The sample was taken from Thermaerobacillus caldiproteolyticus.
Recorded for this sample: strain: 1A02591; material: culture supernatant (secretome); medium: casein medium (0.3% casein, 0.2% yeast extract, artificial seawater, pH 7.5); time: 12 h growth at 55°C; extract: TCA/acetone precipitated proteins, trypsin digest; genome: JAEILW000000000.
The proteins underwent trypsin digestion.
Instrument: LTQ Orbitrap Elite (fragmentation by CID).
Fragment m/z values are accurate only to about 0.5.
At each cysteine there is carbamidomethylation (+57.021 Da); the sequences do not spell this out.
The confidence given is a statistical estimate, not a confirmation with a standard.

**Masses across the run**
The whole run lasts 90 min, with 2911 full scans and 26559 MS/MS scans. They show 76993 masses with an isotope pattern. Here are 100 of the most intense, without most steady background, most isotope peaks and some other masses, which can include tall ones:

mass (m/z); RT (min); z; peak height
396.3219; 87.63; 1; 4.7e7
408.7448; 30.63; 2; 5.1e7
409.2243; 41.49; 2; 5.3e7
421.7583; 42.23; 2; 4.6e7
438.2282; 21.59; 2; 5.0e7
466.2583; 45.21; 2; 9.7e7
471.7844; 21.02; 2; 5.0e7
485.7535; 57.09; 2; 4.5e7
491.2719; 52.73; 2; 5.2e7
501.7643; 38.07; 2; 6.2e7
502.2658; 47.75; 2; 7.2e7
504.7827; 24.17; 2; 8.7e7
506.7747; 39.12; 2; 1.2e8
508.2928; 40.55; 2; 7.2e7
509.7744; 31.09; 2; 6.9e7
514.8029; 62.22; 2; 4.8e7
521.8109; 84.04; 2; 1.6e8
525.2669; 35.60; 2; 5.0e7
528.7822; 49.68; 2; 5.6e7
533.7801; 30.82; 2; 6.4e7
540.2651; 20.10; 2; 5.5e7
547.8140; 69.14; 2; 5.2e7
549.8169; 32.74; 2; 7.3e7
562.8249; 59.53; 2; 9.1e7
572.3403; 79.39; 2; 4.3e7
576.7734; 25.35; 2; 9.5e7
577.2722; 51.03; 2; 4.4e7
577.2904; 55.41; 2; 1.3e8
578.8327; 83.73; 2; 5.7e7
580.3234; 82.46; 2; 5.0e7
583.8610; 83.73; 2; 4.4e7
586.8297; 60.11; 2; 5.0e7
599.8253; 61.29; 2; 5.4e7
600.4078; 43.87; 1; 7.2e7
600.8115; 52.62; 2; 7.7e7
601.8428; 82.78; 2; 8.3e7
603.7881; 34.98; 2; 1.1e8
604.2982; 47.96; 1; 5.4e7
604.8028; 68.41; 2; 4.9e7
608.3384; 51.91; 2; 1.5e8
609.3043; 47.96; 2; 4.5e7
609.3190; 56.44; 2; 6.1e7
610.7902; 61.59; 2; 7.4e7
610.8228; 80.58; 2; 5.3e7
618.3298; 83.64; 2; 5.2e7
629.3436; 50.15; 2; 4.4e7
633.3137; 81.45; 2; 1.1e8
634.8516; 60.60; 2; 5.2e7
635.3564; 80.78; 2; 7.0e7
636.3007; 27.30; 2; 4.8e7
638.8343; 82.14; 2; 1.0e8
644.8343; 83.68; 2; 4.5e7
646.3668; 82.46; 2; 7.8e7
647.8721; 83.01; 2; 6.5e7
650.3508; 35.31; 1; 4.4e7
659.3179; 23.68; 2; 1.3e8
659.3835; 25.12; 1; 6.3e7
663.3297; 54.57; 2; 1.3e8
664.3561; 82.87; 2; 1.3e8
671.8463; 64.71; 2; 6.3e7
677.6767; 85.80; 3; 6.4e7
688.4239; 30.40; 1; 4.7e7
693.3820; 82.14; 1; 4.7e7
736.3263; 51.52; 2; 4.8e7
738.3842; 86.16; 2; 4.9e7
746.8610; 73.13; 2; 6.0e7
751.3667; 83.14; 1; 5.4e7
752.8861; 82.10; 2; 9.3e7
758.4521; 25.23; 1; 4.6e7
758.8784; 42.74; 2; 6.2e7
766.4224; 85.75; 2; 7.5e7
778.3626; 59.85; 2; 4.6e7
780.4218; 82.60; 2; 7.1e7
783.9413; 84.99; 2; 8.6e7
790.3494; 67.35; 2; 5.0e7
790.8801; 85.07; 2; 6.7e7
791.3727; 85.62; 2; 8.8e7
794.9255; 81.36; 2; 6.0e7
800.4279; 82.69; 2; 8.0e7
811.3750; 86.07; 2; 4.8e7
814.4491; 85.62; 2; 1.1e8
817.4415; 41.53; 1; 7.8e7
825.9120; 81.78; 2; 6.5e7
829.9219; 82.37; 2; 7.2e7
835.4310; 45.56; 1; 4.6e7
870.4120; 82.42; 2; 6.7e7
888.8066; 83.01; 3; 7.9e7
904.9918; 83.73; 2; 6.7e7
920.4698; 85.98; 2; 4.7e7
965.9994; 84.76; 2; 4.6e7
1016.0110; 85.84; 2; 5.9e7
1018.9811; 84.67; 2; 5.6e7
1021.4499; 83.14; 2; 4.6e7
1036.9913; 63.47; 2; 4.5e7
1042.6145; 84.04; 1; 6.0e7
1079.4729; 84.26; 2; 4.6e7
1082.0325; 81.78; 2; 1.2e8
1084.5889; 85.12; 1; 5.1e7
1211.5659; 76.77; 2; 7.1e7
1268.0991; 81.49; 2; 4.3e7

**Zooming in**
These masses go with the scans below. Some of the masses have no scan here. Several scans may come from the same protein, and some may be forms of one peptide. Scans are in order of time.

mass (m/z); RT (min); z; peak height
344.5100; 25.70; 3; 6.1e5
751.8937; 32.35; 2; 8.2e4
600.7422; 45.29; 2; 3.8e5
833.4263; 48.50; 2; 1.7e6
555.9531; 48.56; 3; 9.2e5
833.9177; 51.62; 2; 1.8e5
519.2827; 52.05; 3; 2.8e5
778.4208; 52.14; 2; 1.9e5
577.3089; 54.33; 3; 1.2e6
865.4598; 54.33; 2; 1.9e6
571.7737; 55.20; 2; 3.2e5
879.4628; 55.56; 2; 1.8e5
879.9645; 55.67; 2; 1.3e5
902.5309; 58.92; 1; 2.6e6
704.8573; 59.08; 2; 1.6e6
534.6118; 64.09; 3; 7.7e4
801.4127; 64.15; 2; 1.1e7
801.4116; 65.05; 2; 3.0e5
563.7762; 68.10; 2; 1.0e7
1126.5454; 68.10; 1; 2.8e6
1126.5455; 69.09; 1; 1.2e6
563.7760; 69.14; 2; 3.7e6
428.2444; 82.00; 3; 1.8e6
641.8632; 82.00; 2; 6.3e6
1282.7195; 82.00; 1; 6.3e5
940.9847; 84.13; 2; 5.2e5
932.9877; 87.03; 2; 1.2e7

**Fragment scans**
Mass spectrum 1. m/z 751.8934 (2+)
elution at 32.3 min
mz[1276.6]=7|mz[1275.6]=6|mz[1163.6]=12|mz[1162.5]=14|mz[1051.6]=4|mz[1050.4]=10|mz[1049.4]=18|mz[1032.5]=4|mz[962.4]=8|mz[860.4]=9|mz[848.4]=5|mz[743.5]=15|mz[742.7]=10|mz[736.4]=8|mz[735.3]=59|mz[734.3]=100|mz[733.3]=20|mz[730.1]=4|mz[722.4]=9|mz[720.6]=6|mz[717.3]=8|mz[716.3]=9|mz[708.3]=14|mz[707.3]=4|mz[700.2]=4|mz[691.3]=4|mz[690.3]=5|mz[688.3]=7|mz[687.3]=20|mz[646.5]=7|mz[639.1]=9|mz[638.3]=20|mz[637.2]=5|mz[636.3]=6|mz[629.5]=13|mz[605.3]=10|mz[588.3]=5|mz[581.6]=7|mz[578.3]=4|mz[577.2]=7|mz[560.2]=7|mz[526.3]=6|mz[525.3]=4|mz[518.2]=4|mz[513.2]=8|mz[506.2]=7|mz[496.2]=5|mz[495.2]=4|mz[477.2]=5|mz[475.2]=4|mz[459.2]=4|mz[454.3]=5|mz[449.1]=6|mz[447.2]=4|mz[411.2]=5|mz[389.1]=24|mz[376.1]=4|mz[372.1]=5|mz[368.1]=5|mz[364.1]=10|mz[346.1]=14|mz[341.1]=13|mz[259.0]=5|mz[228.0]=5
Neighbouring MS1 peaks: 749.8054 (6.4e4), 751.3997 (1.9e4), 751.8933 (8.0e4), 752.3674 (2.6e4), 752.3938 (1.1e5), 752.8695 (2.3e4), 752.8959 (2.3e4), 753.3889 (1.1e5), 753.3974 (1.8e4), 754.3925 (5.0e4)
Peptide: NIILSNSDQNKEK, probability 0.99
Marked peaks: y4 (518.2), y7 (848.4), y8 (962.4), y9 (1049.4), y9++ (525.3), y10 (1162.5), y11 (1275.6), b2 (228.0), b3 (341.1), b4 (454.3), y9-NH3 (1032.5), y11-H2O++ (629.5), a5 (513.2), b6-NH3 or y11++ (638.3), prec-H2O++ (742.7), y9 isotope (1050.4), y10 isotope (1163.6)

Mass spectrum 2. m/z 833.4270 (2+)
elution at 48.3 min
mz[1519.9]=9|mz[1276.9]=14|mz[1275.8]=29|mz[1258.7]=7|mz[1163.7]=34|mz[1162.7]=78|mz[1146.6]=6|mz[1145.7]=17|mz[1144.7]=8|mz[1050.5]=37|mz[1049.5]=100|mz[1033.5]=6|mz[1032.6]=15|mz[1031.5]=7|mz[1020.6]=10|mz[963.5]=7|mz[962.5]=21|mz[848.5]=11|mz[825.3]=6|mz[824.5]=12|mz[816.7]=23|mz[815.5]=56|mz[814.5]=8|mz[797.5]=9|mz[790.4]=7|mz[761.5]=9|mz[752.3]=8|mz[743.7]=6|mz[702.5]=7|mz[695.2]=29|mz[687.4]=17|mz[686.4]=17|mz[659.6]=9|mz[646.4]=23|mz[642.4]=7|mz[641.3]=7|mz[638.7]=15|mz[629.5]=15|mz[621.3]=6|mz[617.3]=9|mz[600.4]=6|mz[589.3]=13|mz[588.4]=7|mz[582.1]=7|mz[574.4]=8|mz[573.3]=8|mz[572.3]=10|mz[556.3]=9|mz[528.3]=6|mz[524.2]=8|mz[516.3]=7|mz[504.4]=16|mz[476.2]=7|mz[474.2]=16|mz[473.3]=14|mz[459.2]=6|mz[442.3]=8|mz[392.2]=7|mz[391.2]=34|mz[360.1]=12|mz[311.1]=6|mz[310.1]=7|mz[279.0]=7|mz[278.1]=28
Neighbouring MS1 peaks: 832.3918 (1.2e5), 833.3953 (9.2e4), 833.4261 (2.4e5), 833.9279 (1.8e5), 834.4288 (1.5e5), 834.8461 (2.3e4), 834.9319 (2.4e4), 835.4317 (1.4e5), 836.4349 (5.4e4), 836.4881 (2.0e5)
Against scan 1, the neutral mass is about 163.07 Da heavier. Recurring here: that scan's y7, y8, y9, y10 and y11. Moved by the same mass: that scan's b2 to 391.2 (b3 here), b3 to 504.4 (b4 here), b4 to 617.3 (b5 here).
Peptide: YNIILSNSDQNKEK, probability 0.99
Marked peaks: y5 (646.4), y6 (761.5), y7 (848.5), y8 (962.5), y9 (1049.5), y10 (1162.7), y11 (1275.8), y11++ (638.7), y12++ (695.2), b2 (278.1), b3 (391.2), b4 (504.4), b5 (617.3), b9 (1020.6), b13 (1519.9), y9-H2O (1031.5), y9-NH3 (1032.6), y9-H2O++ (516.3), y10-H2O (1144.7), y11-NH3 (1258.7), b5-NH3 (600.4), b6-H2O (686.4), b6-NH3 (687.4), a4 (476.2), a5 (589.3), a7 (790.4), y11-H2O++ or y5-NH3 (629.5), prec-H2O++ (824.5), b3 isotope (392.2), y8 isotope (963.5), y9-NH3 isotope (1033.5), y9 isotope (1050.5), y10 isotope (1163.7), y11 isotope (1276.9)

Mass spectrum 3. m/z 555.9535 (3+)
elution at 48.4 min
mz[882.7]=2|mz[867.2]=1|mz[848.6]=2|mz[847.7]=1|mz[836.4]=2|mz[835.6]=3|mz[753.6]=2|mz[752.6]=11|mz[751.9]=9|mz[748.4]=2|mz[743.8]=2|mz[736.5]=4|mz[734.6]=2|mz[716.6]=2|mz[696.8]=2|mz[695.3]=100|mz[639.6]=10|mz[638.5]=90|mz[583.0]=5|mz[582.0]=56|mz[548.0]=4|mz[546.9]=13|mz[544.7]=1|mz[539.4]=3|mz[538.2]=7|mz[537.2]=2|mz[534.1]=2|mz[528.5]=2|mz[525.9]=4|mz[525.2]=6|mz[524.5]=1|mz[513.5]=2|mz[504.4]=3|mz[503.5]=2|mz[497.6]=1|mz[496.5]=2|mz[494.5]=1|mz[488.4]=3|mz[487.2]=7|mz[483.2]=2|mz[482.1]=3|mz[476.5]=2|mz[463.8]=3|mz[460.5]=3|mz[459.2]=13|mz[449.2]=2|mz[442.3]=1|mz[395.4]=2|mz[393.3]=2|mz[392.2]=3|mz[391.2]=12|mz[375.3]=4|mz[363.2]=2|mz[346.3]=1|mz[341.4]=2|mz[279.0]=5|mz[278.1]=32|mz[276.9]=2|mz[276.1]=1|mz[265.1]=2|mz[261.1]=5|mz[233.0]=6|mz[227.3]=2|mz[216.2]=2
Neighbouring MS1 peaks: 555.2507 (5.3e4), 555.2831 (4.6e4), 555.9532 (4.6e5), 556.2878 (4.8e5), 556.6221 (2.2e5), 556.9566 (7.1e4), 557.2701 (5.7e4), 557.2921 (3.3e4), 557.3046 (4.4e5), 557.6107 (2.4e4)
The same neutral mass as scan 2, in a different charge state and at about the same time. Shared peaks include scan 2's b2, b3, b4, y11++ and y12++.
Peptide: YNIILSNSDQNKEK, probability 0.99
Marked peaks: y8++ (482.1), y9++ (525.2), y10++ (582.0), y11++ (638.5), y12++ (695.3), b2 (278.1), b3 (391.2), b4 (504.4), b2-NH3 (261.1), b4-NH3 (487.2), b3 isotope (392.2)

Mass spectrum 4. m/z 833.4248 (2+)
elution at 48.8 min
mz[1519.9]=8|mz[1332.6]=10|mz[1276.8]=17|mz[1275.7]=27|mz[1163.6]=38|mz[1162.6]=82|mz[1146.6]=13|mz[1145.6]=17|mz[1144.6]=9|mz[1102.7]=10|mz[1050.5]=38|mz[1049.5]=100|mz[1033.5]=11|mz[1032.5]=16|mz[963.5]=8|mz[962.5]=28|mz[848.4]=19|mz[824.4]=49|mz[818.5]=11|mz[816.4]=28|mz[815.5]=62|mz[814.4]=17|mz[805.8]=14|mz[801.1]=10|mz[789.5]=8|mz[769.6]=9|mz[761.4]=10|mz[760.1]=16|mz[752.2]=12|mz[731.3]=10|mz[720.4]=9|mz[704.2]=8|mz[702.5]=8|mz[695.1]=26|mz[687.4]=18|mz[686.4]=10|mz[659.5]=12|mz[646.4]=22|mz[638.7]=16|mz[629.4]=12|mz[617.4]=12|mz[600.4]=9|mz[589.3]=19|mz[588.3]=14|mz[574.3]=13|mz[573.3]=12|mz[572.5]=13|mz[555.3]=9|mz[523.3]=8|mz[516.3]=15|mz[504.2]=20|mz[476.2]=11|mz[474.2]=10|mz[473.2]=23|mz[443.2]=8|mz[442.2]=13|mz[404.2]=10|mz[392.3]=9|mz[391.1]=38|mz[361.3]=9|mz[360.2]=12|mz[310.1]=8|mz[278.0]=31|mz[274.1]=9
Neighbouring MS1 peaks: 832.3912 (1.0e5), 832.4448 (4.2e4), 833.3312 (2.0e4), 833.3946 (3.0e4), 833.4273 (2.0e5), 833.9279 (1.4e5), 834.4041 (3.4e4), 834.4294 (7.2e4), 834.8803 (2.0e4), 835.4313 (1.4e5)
Same neutral mass as scan 3, in a different charge state and at about the same time. Shared peaks include that scan's b2, b3, b4 and y12++.
Peptide: YNIILSNSDQNKEK, probability 0.99
Marked peaks: y3 (404.2), y5 (646.4), y7 (848.4), y8 (962.5), y9 (1049.5), y10 (1162.6), y11 (1275.7), y12++ (695.1), b2 (278.0), b3 (391.1), b4 (504.2), b5 (617.4), b7 (818.5), b13 (1519.9), y9-NH3 (1032.5), y10-H2O (1144.6), b5-NH3 (600.4), b6-H2O (686.4), b6-NH3 (687.4), a4 (476.2), y5-NH3 or y11-H2O++ (629.4), prec-H2O++ (824.4), b3 isotope (392.3), y8 isotope (963.5), y9-NH3 isotope (1033.5), y9 isotope (1050.5), y10 isotope (1163.6), y11 isotope (1276.8)

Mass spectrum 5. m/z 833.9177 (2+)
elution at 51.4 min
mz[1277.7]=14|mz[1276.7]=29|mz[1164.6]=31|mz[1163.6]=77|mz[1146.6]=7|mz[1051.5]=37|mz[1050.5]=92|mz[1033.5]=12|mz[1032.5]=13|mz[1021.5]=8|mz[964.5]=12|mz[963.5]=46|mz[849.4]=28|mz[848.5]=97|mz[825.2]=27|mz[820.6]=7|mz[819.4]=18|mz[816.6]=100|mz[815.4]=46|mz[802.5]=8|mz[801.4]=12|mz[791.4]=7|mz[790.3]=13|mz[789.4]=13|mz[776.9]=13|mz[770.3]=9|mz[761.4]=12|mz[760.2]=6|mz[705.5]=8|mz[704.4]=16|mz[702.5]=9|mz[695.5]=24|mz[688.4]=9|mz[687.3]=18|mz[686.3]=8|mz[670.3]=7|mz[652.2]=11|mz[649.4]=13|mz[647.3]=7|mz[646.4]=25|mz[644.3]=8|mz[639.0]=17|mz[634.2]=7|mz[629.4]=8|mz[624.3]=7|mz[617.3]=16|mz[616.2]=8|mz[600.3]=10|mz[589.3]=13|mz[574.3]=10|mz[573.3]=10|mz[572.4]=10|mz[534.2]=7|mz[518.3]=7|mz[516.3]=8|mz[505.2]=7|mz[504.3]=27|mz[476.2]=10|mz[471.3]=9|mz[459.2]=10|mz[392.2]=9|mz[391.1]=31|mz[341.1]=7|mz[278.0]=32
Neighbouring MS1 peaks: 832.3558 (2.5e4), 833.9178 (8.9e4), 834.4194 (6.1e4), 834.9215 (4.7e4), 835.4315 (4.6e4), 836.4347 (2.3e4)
Against scan 2, this peptide measures about 0.98 Da heavier. Recurring here: scan 2's b3, b4, b5, y5, y6, y7, y11++ and y12++.
Peptide: YNIILSN[+0.9840]SDQNKEK, probability 0.99
Marked peaks: y4 (518.3), y5 (646.4), y6 (761.4), y7 (848.5), y8 (963.5), y9 (1050.5), y10 (1163.6), y11 (1276.7), y11++ (639.0), y12++ (695.5), b2 (278.0), b3 (391.1), b4 (504.3), b5 (617.3), b6 (704.4), b7 (819.4), b9 (1021.5), y5-NH3 (629.4), y9-H2O (1032.5), y10-NH3 (1146.6), b5-NH3 (600.3), b6-NH3 (687.3), b7-H2O (801.4), a4 (476.2), b3 isotope (392.2), b4 isotope (505.2), y5 isotope (647.3), b6-NH3 isotope (688.4), b6 isotope (705.5), b7 isotope (820.6), y7 isotope (849.4), y8 isotope (964.5), y9 isotope (1051.5), y10 isotope (1164.6), y11 isotope (1277.7)

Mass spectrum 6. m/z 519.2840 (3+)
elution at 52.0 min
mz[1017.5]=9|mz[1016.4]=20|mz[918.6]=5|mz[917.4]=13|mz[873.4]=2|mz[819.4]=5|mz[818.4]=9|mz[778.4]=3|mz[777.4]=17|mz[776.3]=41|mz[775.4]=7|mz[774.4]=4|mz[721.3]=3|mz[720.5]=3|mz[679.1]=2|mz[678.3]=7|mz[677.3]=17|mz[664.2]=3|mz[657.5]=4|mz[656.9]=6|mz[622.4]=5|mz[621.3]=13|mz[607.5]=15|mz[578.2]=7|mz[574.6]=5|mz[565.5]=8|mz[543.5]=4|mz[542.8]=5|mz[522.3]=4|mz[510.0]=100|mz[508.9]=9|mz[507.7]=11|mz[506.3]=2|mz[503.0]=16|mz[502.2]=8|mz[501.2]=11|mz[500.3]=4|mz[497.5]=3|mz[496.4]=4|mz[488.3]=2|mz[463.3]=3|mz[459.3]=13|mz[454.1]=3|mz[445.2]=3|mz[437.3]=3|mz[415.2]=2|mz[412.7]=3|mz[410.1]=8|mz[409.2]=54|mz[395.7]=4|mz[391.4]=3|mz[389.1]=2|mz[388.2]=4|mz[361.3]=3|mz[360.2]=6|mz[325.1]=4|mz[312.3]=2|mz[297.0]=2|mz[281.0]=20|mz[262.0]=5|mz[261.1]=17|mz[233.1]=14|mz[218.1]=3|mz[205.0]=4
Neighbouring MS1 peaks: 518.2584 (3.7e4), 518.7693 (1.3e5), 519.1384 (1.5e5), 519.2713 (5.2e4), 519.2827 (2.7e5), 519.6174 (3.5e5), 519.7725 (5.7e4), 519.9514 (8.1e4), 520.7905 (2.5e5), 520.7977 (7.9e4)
Peptide: ENVENHIVVLPHR, probability 0.95
Marked peaks: y2 (312.3), y3 (409.2), y4 (522.3), y5 (621.3), y6 (720.5), y10++ (607.5), y11++ (656.9), b3-H2O (325.1), b4-H2O (454.1), b7-H2O (818.4), b8-H2O (917.4), b8-H2O++ (459.3), b9-H2O (1016.4), y3 isotope (410.1), y5 isotope (622.4), b9-H2O isotope (1017.5)

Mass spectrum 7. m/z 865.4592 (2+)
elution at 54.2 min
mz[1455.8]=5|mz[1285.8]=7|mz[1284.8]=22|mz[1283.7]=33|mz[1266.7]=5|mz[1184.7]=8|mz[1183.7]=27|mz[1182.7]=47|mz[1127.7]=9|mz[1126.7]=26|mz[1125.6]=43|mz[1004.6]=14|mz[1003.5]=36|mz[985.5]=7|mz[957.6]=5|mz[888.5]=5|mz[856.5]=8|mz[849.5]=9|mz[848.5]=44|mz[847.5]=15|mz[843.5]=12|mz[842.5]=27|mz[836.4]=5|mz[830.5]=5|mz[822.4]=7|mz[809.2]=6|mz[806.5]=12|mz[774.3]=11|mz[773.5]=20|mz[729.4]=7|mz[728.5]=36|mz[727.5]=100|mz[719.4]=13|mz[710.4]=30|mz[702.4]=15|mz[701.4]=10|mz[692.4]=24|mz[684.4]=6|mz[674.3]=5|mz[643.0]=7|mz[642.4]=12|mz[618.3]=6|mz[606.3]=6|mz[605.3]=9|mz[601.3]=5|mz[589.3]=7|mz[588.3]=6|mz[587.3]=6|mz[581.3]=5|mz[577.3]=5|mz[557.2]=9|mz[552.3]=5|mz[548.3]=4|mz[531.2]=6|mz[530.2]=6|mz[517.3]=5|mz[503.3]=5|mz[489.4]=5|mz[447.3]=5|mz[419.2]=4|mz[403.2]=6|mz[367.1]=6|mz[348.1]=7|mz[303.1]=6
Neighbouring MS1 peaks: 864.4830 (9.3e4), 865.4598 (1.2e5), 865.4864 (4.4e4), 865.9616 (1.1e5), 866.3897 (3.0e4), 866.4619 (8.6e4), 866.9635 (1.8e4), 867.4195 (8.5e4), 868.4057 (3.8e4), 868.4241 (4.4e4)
Peptide: IAYVTGPADDPINQKK, probability 0.99
Marked peaks: y3 (403.2), y4 (517.3), y6 (727.5), y7 (842.5), y8 (957.6), y10 (1125.6), y11 (1182.7), y12 (1283.7), y12++ (642.4), b3 (348.1), b4 (447.3), b5 (548.3), b6 (605.3), b7 (702.4), b8 (773.5), b9 (888.5), b10 (1003.5), b14 (1455.8), y6-NH3 (710.4), y12-NH3 (1266.7), b5-H2O (530.2), b6-H2O (587.3), b7-H2O (684.4), b10-H2O (985.5), a7 (674.3), prec-H2O++ (856.5), y6 isotope (728.5), y7 isotope (843.5), b10 isotope (1004.6), y10 isotope (1126.7), y11 isotope (1183.7), y12 isotope (1284.8)

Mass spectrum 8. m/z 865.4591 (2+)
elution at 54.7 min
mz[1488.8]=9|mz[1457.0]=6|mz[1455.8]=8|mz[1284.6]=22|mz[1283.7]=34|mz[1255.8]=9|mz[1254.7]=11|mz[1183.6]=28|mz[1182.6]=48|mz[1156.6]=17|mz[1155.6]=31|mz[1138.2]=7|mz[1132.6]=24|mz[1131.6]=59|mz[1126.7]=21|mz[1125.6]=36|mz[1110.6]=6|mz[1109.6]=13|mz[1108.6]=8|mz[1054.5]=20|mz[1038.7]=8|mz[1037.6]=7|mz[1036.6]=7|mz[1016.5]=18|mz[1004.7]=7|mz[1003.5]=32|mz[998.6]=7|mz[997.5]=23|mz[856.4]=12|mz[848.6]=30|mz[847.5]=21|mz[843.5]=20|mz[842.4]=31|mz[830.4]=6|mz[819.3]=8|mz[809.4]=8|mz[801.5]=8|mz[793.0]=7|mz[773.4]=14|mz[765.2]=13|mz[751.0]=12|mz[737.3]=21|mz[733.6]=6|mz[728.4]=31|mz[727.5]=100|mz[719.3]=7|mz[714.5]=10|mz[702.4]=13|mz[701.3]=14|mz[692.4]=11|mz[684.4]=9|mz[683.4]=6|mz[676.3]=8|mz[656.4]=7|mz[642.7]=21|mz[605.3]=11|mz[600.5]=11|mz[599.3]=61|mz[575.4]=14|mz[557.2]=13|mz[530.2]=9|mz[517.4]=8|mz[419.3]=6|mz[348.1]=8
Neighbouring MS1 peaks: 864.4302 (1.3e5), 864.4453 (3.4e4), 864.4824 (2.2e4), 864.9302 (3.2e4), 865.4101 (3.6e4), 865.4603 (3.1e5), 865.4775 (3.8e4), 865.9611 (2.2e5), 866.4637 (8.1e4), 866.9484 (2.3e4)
The same precursor as scan 7. Recurring here: scan 7's b10, b14, y4, y6, y7, y10, y11 and y12.
Peptide: IAYVTGPADDPINQKK, probability 0.99
Marked peaks: y4 (517.4), y6 (727.5), y7 (842.4), y10 (1125.6), y11 (1182.6), y12 (1283.7), y13++ (692.4), y15++ (809.4), b3 (348.1), b6 (605.3), b8 (773.4), b10 (1003.5), b14 (1455.8), y10-NH3 (1108.6), b5-H2O (530.2), b7-H2O (684.4), a4 (419.3), prec-H2O++ (856.4), y6 isotope (728.4), y7 isotope (843.5), b10 isotope (1004.7), y10 isotope (1126.7), y11 isotope (1183.6), y12 isotope (1284.6)

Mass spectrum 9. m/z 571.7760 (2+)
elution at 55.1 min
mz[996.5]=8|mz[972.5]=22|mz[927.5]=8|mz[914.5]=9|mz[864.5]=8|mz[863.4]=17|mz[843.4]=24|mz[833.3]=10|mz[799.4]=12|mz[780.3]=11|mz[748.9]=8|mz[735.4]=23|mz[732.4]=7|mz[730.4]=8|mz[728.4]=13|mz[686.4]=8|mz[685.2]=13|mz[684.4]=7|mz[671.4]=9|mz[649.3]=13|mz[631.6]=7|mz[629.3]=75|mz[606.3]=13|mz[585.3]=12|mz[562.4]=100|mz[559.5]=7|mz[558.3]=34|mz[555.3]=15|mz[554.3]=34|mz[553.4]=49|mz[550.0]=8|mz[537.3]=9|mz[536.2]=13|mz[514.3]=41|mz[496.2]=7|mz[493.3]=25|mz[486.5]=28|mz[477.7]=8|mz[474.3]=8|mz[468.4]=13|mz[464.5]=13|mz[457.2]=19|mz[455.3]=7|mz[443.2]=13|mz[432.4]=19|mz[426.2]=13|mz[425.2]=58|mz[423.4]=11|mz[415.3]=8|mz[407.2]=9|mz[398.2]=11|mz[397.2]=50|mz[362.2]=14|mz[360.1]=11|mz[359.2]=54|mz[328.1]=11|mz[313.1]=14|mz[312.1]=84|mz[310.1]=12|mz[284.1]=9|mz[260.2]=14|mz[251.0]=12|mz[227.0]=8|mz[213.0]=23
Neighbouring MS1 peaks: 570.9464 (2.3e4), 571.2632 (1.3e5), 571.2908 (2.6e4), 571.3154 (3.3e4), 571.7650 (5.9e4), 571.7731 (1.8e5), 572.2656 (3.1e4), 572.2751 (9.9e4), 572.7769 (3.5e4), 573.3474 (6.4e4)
Peptide: GIEDVATM[+15.9949]YK, probability 0.99
Marked peaks: y2 (310.1), y3 (457.2), y4 (558.3), y5 (629.3), y6 (728.4), y7 (843.4), y8 (972.5), b4 (415.3), b5 (514.3), b6 (585.3), b8 (833.3), b9 (996.5), b4-H2O (397.2), b5-H2O (496.2), prec-H2O++ (562.4), b4-H2O isotope (398.2)

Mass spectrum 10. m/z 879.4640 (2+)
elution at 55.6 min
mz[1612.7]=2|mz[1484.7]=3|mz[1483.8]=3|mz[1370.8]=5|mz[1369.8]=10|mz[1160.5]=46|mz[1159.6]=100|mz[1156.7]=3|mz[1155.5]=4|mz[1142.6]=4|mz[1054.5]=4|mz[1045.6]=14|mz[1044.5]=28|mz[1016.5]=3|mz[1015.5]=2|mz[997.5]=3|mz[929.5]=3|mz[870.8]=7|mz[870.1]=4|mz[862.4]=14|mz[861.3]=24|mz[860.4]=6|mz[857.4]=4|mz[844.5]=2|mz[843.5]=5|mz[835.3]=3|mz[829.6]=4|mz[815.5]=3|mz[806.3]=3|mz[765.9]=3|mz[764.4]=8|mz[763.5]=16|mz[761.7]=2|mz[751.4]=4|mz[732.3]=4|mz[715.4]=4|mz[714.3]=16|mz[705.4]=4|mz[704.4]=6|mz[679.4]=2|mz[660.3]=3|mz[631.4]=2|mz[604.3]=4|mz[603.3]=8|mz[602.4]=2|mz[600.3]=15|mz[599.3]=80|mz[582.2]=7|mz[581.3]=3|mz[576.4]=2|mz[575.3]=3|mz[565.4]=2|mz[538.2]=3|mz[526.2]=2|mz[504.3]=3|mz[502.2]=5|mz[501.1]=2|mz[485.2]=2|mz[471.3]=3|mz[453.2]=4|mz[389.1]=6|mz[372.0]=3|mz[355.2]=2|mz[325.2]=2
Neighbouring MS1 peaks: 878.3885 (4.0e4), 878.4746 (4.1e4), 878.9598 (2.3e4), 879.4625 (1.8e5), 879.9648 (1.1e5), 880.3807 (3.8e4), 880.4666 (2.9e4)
Peptide: RIAYVTGPADDPINQK, probability 0.99
Marked peaks: y3 (389.1), y4 (502.2), y5 (599.3), y6 (714.3), y9 (997.5), y10 (1054.5), y11 (1155.5), b4 (504.3), b5 (603.3), b6 (704.4), b9 (929.5), b10 (1044.5), b11 (1159.6), b13 (1369.8), b14 (1483.8), y4-NH3 (485.2), y5-H2O (581.3), y5-NH3 (582.2), b11-NH3 (1142.6), a5 (575.3), a10 (1016.5), y5 isotope (600.3), b5 isotope (604.3), y6 isotope (715.4), b10 isotope (1045.6), y11 isotope (1156.7), b11 isotope (1160.5), b13 isotope (1370.8), b14 isotope (1484.7)

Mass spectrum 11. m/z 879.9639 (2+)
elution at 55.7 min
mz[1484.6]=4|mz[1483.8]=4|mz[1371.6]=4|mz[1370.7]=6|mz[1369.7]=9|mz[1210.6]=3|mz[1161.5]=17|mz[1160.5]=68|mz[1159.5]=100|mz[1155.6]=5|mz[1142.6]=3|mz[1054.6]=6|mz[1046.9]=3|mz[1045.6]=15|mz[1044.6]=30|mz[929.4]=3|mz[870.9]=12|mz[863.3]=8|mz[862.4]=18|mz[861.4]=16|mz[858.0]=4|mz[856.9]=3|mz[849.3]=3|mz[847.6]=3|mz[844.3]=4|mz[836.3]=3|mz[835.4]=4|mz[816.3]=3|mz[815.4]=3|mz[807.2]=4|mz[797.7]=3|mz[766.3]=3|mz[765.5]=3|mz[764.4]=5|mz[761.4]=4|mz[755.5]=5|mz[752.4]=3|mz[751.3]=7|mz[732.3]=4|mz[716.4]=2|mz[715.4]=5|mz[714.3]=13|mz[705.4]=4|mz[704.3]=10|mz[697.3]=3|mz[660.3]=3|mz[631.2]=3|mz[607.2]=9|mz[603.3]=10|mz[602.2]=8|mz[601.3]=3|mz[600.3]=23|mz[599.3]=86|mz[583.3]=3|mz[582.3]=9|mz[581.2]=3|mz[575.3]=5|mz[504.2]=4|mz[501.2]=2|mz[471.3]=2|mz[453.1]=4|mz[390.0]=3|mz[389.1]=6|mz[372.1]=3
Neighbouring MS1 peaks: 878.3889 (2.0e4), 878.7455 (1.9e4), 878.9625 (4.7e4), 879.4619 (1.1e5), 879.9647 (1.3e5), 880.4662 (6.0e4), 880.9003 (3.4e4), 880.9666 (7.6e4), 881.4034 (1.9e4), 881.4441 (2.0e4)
Peptide: RIAYVTGPADDPINQK isolated at M+1, probability 0.99
Marked peaks: y3 (389.1), y5 (599.3), y6 (714.3), y10 (1054.6), y11 (1155.6), b4 (504.2), b5 (603.3), b6 (704.3), b7 (761.4), b9 (929.4), b10 (1044.6), b11 (1159.5), b13 (1369.7), b14 (1483.8), y5-H2O (581.2), y5-NH3 (582.3), y6-NH3 (697.3), b11-NH3 (1142.6), a5 (575.3), y5-NH3 isotope (583.3), y5 isotope (600.3), b6 isotope (705.4), y6 isotope (715.4), b10 isotope (1045.6), b11 isotope (1160.5), b13 isotope (1370.7), b14 isotope (1484.6)

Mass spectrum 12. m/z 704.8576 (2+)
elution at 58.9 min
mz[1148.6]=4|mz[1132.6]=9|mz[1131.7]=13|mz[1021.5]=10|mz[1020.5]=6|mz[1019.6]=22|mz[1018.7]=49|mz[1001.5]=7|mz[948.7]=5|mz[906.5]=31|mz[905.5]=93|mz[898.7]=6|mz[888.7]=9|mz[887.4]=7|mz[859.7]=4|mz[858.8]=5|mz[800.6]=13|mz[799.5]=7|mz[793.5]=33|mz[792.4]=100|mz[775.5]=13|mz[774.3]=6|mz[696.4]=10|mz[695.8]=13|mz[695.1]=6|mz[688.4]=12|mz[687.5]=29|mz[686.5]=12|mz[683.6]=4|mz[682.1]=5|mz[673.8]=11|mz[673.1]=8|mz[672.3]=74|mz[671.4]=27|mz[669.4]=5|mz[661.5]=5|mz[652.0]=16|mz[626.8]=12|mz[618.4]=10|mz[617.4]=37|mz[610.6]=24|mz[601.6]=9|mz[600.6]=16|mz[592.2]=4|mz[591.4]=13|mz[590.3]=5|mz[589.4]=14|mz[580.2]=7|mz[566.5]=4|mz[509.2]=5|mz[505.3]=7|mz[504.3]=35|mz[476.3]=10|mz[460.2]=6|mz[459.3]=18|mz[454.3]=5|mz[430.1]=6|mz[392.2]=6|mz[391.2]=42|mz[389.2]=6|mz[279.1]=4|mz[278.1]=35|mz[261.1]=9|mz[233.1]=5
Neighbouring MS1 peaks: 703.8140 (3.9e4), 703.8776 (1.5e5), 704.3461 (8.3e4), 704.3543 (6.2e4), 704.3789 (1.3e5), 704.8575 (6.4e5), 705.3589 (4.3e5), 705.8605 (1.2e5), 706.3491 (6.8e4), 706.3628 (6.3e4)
Compared with scan 4, the neutral mass is about 257.13 Da lighter. Shared peaks include that scan's b2, b3 and b5. Shifted by that mass: that scan's y5 to 389.2 (y3 here), y7 to 591.4 (y5 here), y9 to 792.4 (y7 here), y10 to 905.5 (y8 here), y11 to 1018.7 (y9 here).
Peptide: YNIILSNSDQNK, probability 0.99
Marked peaks: y3 (389.2), y5 (591.4), y7 (792.4), y8 (905.5), y9 (1018.7), y10 (1131.7), y10++ (566.5), b2 (278.1), b3 (391.2), b5 (617.4), b9 (1020.5), b10 (1148.6), y7-H2O (774.3), y9-NH3 (1001.5), b6-H2O (686.5), a4 (476.3), a5 (589.4), b2-NH3 or y2 (261.1), y4 or b4 (504.3), prec-H2O++ (695.8), b3 isotope (392.2), y5 isotope (592.2), b5 isotope (618.4), y7 isotope (793.5), y8 isotope (906.5), y9 isotope (1019.6), y10 isotope (1132.6)

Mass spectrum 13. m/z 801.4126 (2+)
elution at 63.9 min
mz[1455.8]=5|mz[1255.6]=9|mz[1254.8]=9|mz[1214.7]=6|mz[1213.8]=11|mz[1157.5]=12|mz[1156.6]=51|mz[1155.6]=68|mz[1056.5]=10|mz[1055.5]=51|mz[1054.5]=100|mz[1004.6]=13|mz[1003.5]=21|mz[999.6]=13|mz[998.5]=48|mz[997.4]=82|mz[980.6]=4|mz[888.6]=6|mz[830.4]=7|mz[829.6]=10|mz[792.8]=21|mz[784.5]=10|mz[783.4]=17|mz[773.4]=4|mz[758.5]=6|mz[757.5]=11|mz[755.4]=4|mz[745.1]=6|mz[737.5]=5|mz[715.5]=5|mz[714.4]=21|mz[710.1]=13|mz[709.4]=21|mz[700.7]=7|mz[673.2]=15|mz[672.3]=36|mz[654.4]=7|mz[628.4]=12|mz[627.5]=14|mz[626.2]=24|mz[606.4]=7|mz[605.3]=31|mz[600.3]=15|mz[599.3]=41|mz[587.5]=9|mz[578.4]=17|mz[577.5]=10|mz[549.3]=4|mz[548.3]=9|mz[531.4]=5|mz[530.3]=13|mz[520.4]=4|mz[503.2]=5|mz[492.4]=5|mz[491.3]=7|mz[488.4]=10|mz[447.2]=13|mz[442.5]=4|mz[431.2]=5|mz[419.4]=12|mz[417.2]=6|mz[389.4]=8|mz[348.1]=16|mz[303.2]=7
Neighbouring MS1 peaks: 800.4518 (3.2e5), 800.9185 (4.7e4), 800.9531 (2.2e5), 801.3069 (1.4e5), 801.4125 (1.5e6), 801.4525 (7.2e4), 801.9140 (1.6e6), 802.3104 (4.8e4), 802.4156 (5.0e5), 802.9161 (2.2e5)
Compared with scan 8, the neutral mass is about 128.09 Da lighter. The peaks in common include scan 8's b3, b6, b8, b10 and b14. Shifted by that mass: scan 8's y4 to 389.4 (y3 here), y6 to 599.3 (y5 here), y7 to 714.4 (y6 here), y10 to 997.4 (y9 here), y11 to 1054.5 (y10 here).
Peptide: IAYVTGPADDPINQK, probability 0.99
Marked peaks: y3 (389.4), y5 (599.3), y6 (714.4), y7 (829.6), y9 (997.4), y10 (1054.5), y11 (1155.6), y11++ (578.4), y12 (1254.8), y13++ (709.4), y14++ (745.1), b3 (348.1), b4 (447.2), b5 (548.3), b6 (605.3), b8 (773.4), b9 (888.6), b10 (1003.5), b14 (1455.8), y9-NH3 (980.6), b5-H2O (530.3), b8-H2O (755.4), a5 (520.4), b5-H2O isotope (531.4), b5 isotope (549.3), y5 isotope (600.3), b6 isotope (606.4), y6 isotope (715.5), y7 isotope (830.4), y9 isotope (998.5), b10 isotope (1004.6), y10 isotope (1055.5), y11 isotope (1156.6), y12 isotope (1255.6)

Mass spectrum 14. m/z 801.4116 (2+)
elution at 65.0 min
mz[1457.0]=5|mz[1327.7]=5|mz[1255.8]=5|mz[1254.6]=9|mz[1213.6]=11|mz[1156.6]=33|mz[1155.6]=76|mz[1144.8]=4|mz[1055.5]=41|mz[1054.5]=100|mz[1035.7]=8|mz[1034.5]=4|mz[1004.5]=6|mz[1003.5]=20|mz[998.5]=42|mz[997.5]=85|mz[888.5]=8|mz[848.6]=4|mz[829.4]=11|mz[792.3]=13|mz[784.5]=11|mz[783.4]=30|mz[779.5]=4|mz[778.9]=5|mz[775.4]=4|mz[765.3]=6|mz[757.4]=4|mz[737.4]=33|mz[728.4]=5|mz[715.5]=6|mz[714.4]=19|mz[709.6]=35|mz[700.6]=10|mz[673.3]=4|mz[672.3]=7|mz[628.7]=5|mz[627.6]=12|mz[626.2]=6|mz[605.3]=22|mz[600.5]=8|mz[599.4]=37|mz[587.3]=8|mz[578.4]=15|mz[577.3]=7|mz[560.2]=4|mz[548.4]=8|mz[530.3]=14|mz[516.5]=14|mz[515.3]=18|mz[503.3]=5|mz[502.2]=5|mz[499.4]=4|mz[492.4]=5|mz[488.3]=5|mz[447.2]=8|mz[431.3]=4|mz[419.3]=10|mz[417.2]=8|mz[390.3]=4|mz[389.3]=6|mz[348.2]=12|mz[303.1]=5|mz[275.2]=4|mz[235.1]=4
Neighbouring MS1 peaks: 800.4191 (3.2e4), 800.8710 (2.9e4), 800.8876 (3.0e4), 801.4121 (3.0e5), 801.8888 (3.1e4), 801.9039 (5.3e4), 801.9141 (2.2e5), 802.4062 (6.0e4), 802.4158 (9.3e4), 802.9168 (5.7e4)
The same precursor as scan 13. Shared peaks include scan 13's y6, y7, y9, y10, y11, y11++, y12 and y13++.
Peptide: IAYVTGPADDPINQK, probability 0.99
Marked peaks: y2 (275.2), y3 (389.3), y4 (502.2), y5 (599.4), y6 (714.4), y7 (829.4), y9 (997.5), y9++ (499.4), y10 (1054.5), y11 (1155.6), y11++ (578.4), y12 (1254.6), y13++ (709.6), b3 (348.2), b4 (447.2), b5 (548.4), b6 (605.3), b9 (888.5), b10 (1003.5), b12 (1213.6), b13 (1327.7), y13-H2O++ (700.6), b5-H2O (530.3), b6-H2O (587.3), a4 (419.3), a6 (577.3), prec-H2O++ (792.3), y5 isotope (600.5), y6 isotope (715.5), y9 isotope (998.5), b10 isotope (1004.5), y10 isotope (1055.5), y11 isotope (1156.6), y12 isotope (1255.8)

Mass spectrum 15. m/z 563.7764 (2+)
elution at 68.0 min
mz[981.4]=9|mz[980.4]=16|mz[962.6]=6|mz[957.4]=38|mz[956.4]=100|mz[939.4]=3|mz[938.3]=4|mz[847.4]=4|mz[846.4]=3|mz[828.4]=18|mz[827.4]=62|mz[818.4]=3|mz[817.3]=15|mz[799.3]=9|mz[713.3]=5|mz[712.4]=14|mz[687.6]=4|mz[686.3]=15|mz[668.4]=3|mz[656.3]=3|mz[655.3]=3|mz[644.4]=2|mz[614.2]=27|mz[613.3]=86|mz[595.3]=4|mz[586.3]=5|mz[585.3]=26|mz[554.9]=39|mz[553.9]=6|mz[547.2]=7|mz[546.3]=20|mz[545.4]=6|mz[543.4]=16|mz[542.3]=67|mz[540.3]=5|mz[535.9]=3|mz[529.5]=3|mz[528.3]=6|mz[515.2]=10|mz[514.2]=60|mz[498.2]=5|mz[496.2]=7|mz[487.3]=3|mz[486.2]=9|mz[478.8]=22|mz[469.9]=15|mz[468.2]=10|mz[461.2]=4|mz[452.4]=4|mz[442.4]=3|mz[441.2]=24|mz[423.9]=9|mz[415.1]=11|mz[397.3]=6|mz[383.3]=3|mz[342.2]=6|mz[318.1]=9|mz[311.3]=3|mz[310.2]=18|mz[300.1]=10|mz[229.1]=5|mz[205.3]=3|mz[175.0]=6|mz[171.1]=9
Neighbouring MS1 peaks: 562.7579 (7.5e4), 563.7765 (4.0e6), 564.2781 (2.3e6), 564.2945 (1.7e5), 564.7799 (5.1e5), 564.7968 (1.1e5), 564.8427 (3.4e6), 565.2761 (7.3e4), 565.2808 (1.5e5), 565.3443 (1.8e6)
Compared with scan 9, this peptide measures about 16.00 Da lighter. Recurring here: scan 9's b4, b5, b6 and y2. Moved by the same mass: scan 9's b8 to 817.3, b9 to 980.4, y3 to 441.2, y4 to 542.3, y5 to 613.3.
Peptide: GIEDVATMYK, probability 0.99
Marked peaks: y2 (310.2), y3 (441.2), y4 (542.3), y5 (613.3), y6 (712.4), y7 (827.4), y8 (956.4), y8++ (478.8), b2 (171.1), b3 (300.1), b4 (415.1), b5 (514.2), b6 (585.3), b7 (686.3), b8 (817.3), b9 (980.4), y5-H2O (595.3), y8-H2O (938.3), y8-H2O++ (469.9), b4-H2O (397.3), b5-H2O (496.2), b7-H2O (668.4), b8-H2O (799.3), prec-H2O++ (554.9), b5 isotope (515.2), y4 isotope (543.4), b6 isotope (586.3), y5 isotope (614.2), y6 isotope (713.3), b8 isotope (818.4), y7 isotope (828.4), y8 isotope (957.4), b9 isotope (981.4)

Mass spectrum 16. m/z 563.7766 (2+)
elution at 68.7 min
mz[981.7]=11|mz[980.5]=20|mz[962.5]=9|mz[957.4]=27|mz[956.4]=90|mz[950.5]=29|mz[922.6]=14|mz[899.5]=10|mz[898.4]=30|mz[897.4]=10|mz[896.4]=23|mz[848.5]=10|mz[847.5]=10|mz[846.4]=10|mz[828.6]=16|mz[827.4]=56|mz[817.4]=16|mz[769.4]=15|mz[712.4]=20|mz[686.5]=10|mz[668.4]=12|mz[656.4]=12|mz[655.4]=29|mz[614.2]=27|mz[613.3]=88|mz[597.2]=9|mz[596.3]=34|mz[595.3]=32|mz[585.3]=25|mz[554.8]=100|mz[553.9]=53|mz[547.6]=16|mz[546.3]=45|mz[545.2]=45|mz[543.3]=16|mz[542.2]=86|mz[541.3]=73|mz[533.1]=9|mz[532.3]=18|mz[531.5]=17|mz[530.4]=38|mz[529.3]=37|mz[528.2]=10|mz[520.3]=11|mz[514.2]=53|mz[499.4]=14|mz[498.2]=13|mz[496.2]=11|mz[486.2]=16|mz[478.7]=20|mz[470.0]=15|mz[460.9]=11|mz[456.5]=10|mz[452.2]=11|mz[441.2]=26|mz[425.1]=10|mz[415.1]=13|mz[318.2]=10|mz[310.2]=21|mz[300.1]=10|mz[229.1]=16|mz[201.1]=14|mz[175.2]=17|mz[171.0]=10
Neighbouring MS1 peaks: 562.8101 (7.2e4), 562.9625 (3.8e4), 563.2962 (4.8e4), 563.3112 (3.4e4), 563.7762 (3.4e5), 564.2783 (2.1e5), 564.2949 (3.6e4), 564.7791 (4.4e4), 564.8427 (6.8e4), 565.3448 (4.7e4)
The same precursor as scan 15. Recurring here: scan 15's y2, y3, y4, y5, y6, y7, y8 and y8++.
Peptide: GIEDVATMYK, probability 0.99
Marked peaks: y2 (310.2), y3 (441.2), y4 (542.2), y5 (613.3), y6 (712.4), y7 (827.4), y8 (956.4), y8++ (478.7), b2 (171.0), b3 (300.1), b4 (415.1), b5 (514.2), b6 (585.3), b8 (817.4), b9 (980.5), b5-H2O (496.2), b7-H2O (668.4), b9-H2O (962.5), prec-H2O++ (554.8), y4 isotope (543.3), y5 isotope (614.2), y7 isotope (828.6), y8 isotope (957.4)

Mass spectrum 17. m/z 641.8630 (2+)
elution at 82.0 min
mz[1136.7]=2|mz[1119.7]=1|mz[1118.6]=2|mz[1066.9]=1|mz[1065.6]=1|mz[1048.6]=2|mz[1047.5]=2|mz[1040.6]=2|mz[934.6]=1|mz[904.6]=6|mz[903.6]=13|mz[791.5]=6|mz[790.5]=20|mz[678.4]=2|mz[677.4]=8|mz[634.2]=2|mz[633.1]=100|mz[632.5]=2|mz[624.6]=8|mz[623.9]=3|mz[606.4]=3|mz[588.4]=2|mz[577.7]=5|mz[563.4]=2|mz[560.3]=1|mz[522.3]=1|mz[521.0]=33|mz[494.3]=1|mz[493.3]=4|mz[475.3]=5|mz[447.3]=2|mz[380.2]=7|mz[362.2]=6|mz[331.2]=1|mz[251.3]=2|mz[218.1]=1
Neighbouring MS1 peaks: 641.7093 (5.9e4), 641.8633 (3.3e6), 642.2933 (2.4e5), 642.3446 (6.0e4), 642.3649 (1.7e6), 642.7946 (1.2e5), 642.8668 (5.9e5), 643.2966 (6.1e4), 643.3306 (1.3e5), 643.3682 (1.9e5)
Peptide: ELHLLNTMLAK, probability 0.99
Marked peaks: y5 (563.4), y6 (677.4), y7 (790.5), y8 (903.6), y9 (1040.6), y9++ (521.0), y10++ (577.7), b3 (380.2), b4 (493.3), b5 (606.4), b9 (1065.6), b3-H2O (362.2), b4-H2O (475.3), b5-H2O (588.4), prec-H2O++ (633.1), b4 isotope (494.3), y6 isotope (678.4), y7 isotope (791.5), y8 isotope (904.6)

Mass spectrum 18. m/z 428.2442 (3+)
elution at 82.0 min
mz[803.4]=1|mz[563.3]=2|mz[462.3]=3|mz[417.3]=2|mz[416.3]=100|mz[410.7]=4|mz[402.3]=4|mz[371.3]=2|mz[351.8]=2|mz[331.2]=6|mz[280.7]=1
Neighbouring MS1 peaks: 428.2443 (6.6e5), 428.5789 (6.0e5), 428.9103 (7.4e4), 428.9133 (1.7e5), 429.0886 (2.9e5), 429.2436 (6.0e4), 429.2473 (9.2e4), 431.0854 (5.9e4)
Peptide: ELHLLNTMLAK, probability 0.90
Marked peaks: y3 (331.2), y4 (462.3), y5 (563.3), b7-H2O++ (402.3)

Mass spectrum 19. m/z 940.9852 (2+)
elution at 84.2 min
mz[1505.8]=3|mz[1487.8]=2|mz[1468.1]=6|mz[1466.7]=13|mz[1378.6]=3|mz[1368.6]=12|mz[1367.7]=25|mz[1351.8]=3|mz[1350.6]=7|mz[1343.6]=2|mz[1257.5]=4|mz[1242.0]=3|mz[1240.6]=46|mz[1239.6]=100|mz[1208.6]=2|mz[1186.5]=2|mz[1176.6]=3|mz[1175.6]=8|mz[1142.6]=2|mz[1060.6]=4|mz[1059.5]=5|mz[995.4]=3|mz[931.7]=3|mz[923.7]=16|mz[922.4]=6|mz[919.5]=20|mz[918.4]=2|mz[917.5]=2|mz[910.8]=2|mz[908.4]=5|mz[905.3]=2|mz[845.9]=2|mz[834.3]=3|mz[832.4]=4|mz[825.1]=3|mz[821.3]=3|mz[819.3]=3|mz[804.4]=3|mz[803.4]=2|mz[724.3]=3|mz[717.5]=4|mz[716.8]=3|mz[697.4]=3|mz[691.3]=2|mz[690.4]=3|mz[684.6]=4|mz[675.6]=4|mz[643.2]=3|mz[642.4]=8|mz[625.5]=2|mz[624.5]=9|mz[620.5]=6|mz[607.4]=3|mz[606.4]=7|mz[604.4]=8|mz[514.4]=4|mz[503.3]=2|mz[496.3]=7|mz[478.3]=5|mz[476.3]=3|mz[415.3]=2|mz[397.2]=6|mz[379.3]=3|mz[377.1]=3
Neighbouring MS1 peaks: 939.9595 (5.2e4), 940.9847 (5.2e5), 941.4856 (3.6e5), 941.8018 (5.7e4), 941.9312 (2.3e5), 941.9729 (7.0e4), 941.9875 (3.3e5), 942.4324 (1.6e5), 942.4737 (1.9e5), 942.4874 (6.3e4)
Peptide: LTTVVQPM[+15.9949]YDIGAVAMR, probability 0.99
Marked peaks: y4 (476.3), y6 (604.4), y7 (717.5), y8 (832.4), y9 (995.4), y10 (1142.6), y11 (1239.6), y12 (1367.7), y13 (1466.7), b4 (415.3), b5 (514.4), b6 (642.4), y12-NH3 (1350.6), b4-H2O (397.2), b5-H2O (496.3), b6-H2O (624.5), b14-NH3 (1487.8), b6 isotope (643.2), y11 isotope (1240.6), y12-NH3 isotope (1351.8), y12 isotope (1368.6)

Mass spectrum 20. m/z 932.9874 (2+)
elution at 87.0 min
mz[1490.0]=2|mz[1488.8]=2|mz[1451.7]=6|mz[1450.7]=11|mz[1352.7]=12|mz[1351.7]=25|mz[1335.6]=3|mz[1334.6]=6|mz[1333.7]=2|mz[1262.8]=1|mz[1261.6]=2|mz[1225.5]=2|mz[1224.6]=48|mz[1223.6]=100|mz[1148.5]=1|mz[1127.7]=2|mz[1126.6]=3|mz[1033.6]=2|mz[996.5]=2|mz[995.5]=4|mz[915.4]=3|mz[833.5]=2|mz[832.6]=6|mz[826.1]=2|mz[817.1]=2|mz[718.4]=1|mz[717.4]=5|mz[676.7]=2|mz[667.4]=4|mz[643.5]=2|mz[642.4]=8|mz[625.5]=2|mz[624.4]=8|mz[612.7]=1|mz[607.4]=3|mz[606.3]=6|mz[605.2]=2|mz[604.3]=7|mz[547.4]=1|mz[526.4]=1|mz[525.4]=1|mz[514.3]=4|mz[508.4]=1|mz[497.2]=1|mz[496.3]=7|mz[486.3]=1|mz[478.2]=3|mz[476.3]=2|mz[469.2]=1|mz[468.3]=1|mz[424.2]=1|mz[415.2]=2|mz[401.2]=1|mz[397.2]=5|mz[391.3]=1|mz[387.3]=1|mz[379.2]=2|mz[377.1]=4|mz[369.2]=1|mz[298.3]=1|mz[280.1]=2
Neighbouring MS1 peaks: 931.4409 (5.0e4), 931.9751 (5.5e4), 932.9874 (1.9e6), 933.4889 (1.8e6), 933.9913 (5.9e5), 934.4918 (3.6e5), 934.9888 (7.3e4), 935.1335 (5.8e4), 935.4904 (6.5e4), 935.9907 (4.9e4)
Against scan 19, this peptide measures about 16.00 Da lighter. Recurring here: scan 19's b4, b5, b6, y4, y6, y7, y8 and y9. Shifted by that mass: scan 19's y10 to 1126.6, y11 to 1223.6, y12 to 1351.7, y13 to 1450.7.
Peptide: LTTVVQPMYDIGAVAMR, probability 0.99
Marked peaks: y3 (377.1), y4 (476.3), y6 (604.3), y7 (717.4), y8 (832.6), y9 (995.5), y10 (1126.6), y11 (1223.6), y12 (1351.7), y13 (1450.7), b4 (415.2), b5 (514.3), b6 (642.4), b9 (1033.6), b10 (1148.5), b14 (1488.8), y12-NH3 (1334.6), y12-H2O++ (667.4), y15-H2O++ (817.1), b4-H2O (397.2), b5-H2O (496.3), b6-H2O (624.4), b5-H2O isotope (497.2), y6 isotope (605.2), b6 isotope (643.5), y7 isotope (718.4), y8 isotope (833.5), y9 isotope (996.5), y10 isotope (1127.7), y11 isotope (1224.6), y12-NH3 isotope (1335.6), y12 isotope (1352.7), y13 isotope (1451.7), b14 isotope (1490.0)

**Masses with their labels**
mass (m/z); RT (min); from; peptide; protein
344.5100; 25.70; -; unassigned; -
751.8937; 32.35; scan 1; NIILSNSDQNKEK; Catabolite control protein A (A0A7W0BXQ5)
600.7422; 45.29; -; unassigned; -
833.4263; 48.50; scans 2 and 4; YNIILSNSDQNKEK; Catabolite control protein A (A0A7W0BXQ5)
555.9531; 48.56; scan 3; YNIILSNSDQNKEK; Catabolite control protein A (A0A7W0BXQ5)
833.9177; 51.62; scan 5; YNIILSN[+0.9840]SDQNKEK; Catabolite control protein A (A0A7W0BXQ5)
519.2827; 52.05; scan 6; ENVENHIVVLPHR; Catabolite control protein A (A0A7W0BXQ5)
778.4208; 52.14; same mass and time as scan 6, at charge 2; ENVENHIVVLPHR; Catabolite control protein A (A0A7W0BXQ5)
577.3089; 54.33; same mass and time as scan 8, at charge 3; IAYVTGPADDPINQKK; Catabolite control protein A (A0A7W0BXQ5)
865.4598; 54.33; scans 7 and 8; IAYVTGPADDPINQKK; Catabolite control protein A (A0A7W0BXQ5)
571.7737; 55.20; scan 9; GIEDVATM[+15.9949]YK; Catabolite control protein A (A0A7W0BXQ5)
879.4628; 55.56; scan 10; RIAYVTGPADDPINQK; Catabolite control protein A (A0A7W0BXQ5)
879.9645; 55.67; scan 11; RIAYVTGPADDPINQK isolated at M+1; Catabolite control protein A (A0A7W0BXQ5)
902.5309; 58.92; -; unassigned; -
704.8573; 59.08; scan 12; YNIILSNSDQNK; Catabolite control protein A (A0A7W0BXQ5)
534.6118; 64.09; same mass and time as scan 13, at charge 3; IAYVTGPADDPINQK; Catabolite control protein A (A0A7W0BXQ5)
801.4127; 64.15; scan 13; IAYVTGPADDPINQK; Catabolite control protein A (A0A7W0BXQ5)
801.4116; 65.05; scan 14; IAYVTGPADDPINQK; Catabolite control protein A (A0A7W0BXQ5)
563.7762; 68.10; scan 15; GIEDVATMYK; Catabolite control protein A (A0A7W0BXQ5)
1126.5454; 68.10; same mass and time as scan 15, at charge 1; GIEDVATMYK; Catabolite control protein A (A0A7W0BXQ5)
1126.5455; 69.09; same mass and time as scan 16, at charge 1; GIEDVATMYK; Catabolite control protein A (A0A7W0BXQ5)
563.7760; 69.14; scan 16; GIEDVATMYK; Catabolite control protein A (A0A7W0BXQ5)
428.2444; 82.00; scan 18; ELHLLNTMLAK; Catabolite control protein A (A0A7W0BXQ5)
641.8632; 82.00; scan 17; ELHLLNTMLAK; Catabolite control protein A (A0A7W0BXQ5)
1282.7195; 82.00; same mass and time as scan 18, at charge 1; ELHLLNTMLAK; Catabolite control protein A (A0A7W0BXQ5)
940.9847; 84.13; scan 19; LTTVVQPM[+15.9949]YDIGAVAMR; Catabolite control protein A (A0A7W0BXQ5)
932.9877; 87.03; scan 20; LTTVVQPMYDIGAVAMR; Catabolite control protein A (A0A7W0BXQ5)

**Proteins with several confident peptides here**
- Scans 1, 2, 3, 4, 5, 6, 7, 8, 9, 10, 11, 12, 13, 14, 15, 16, 17, 18, 19 and 20: 10 peptides of Catabolite control protein A (HNR31_000587, A0A7W0BXQ5, Thermaerobacillus caldiproteolyticus). These scans cover residues 81-115, 179-195, 286-302 and 311-323 of its 331 residues.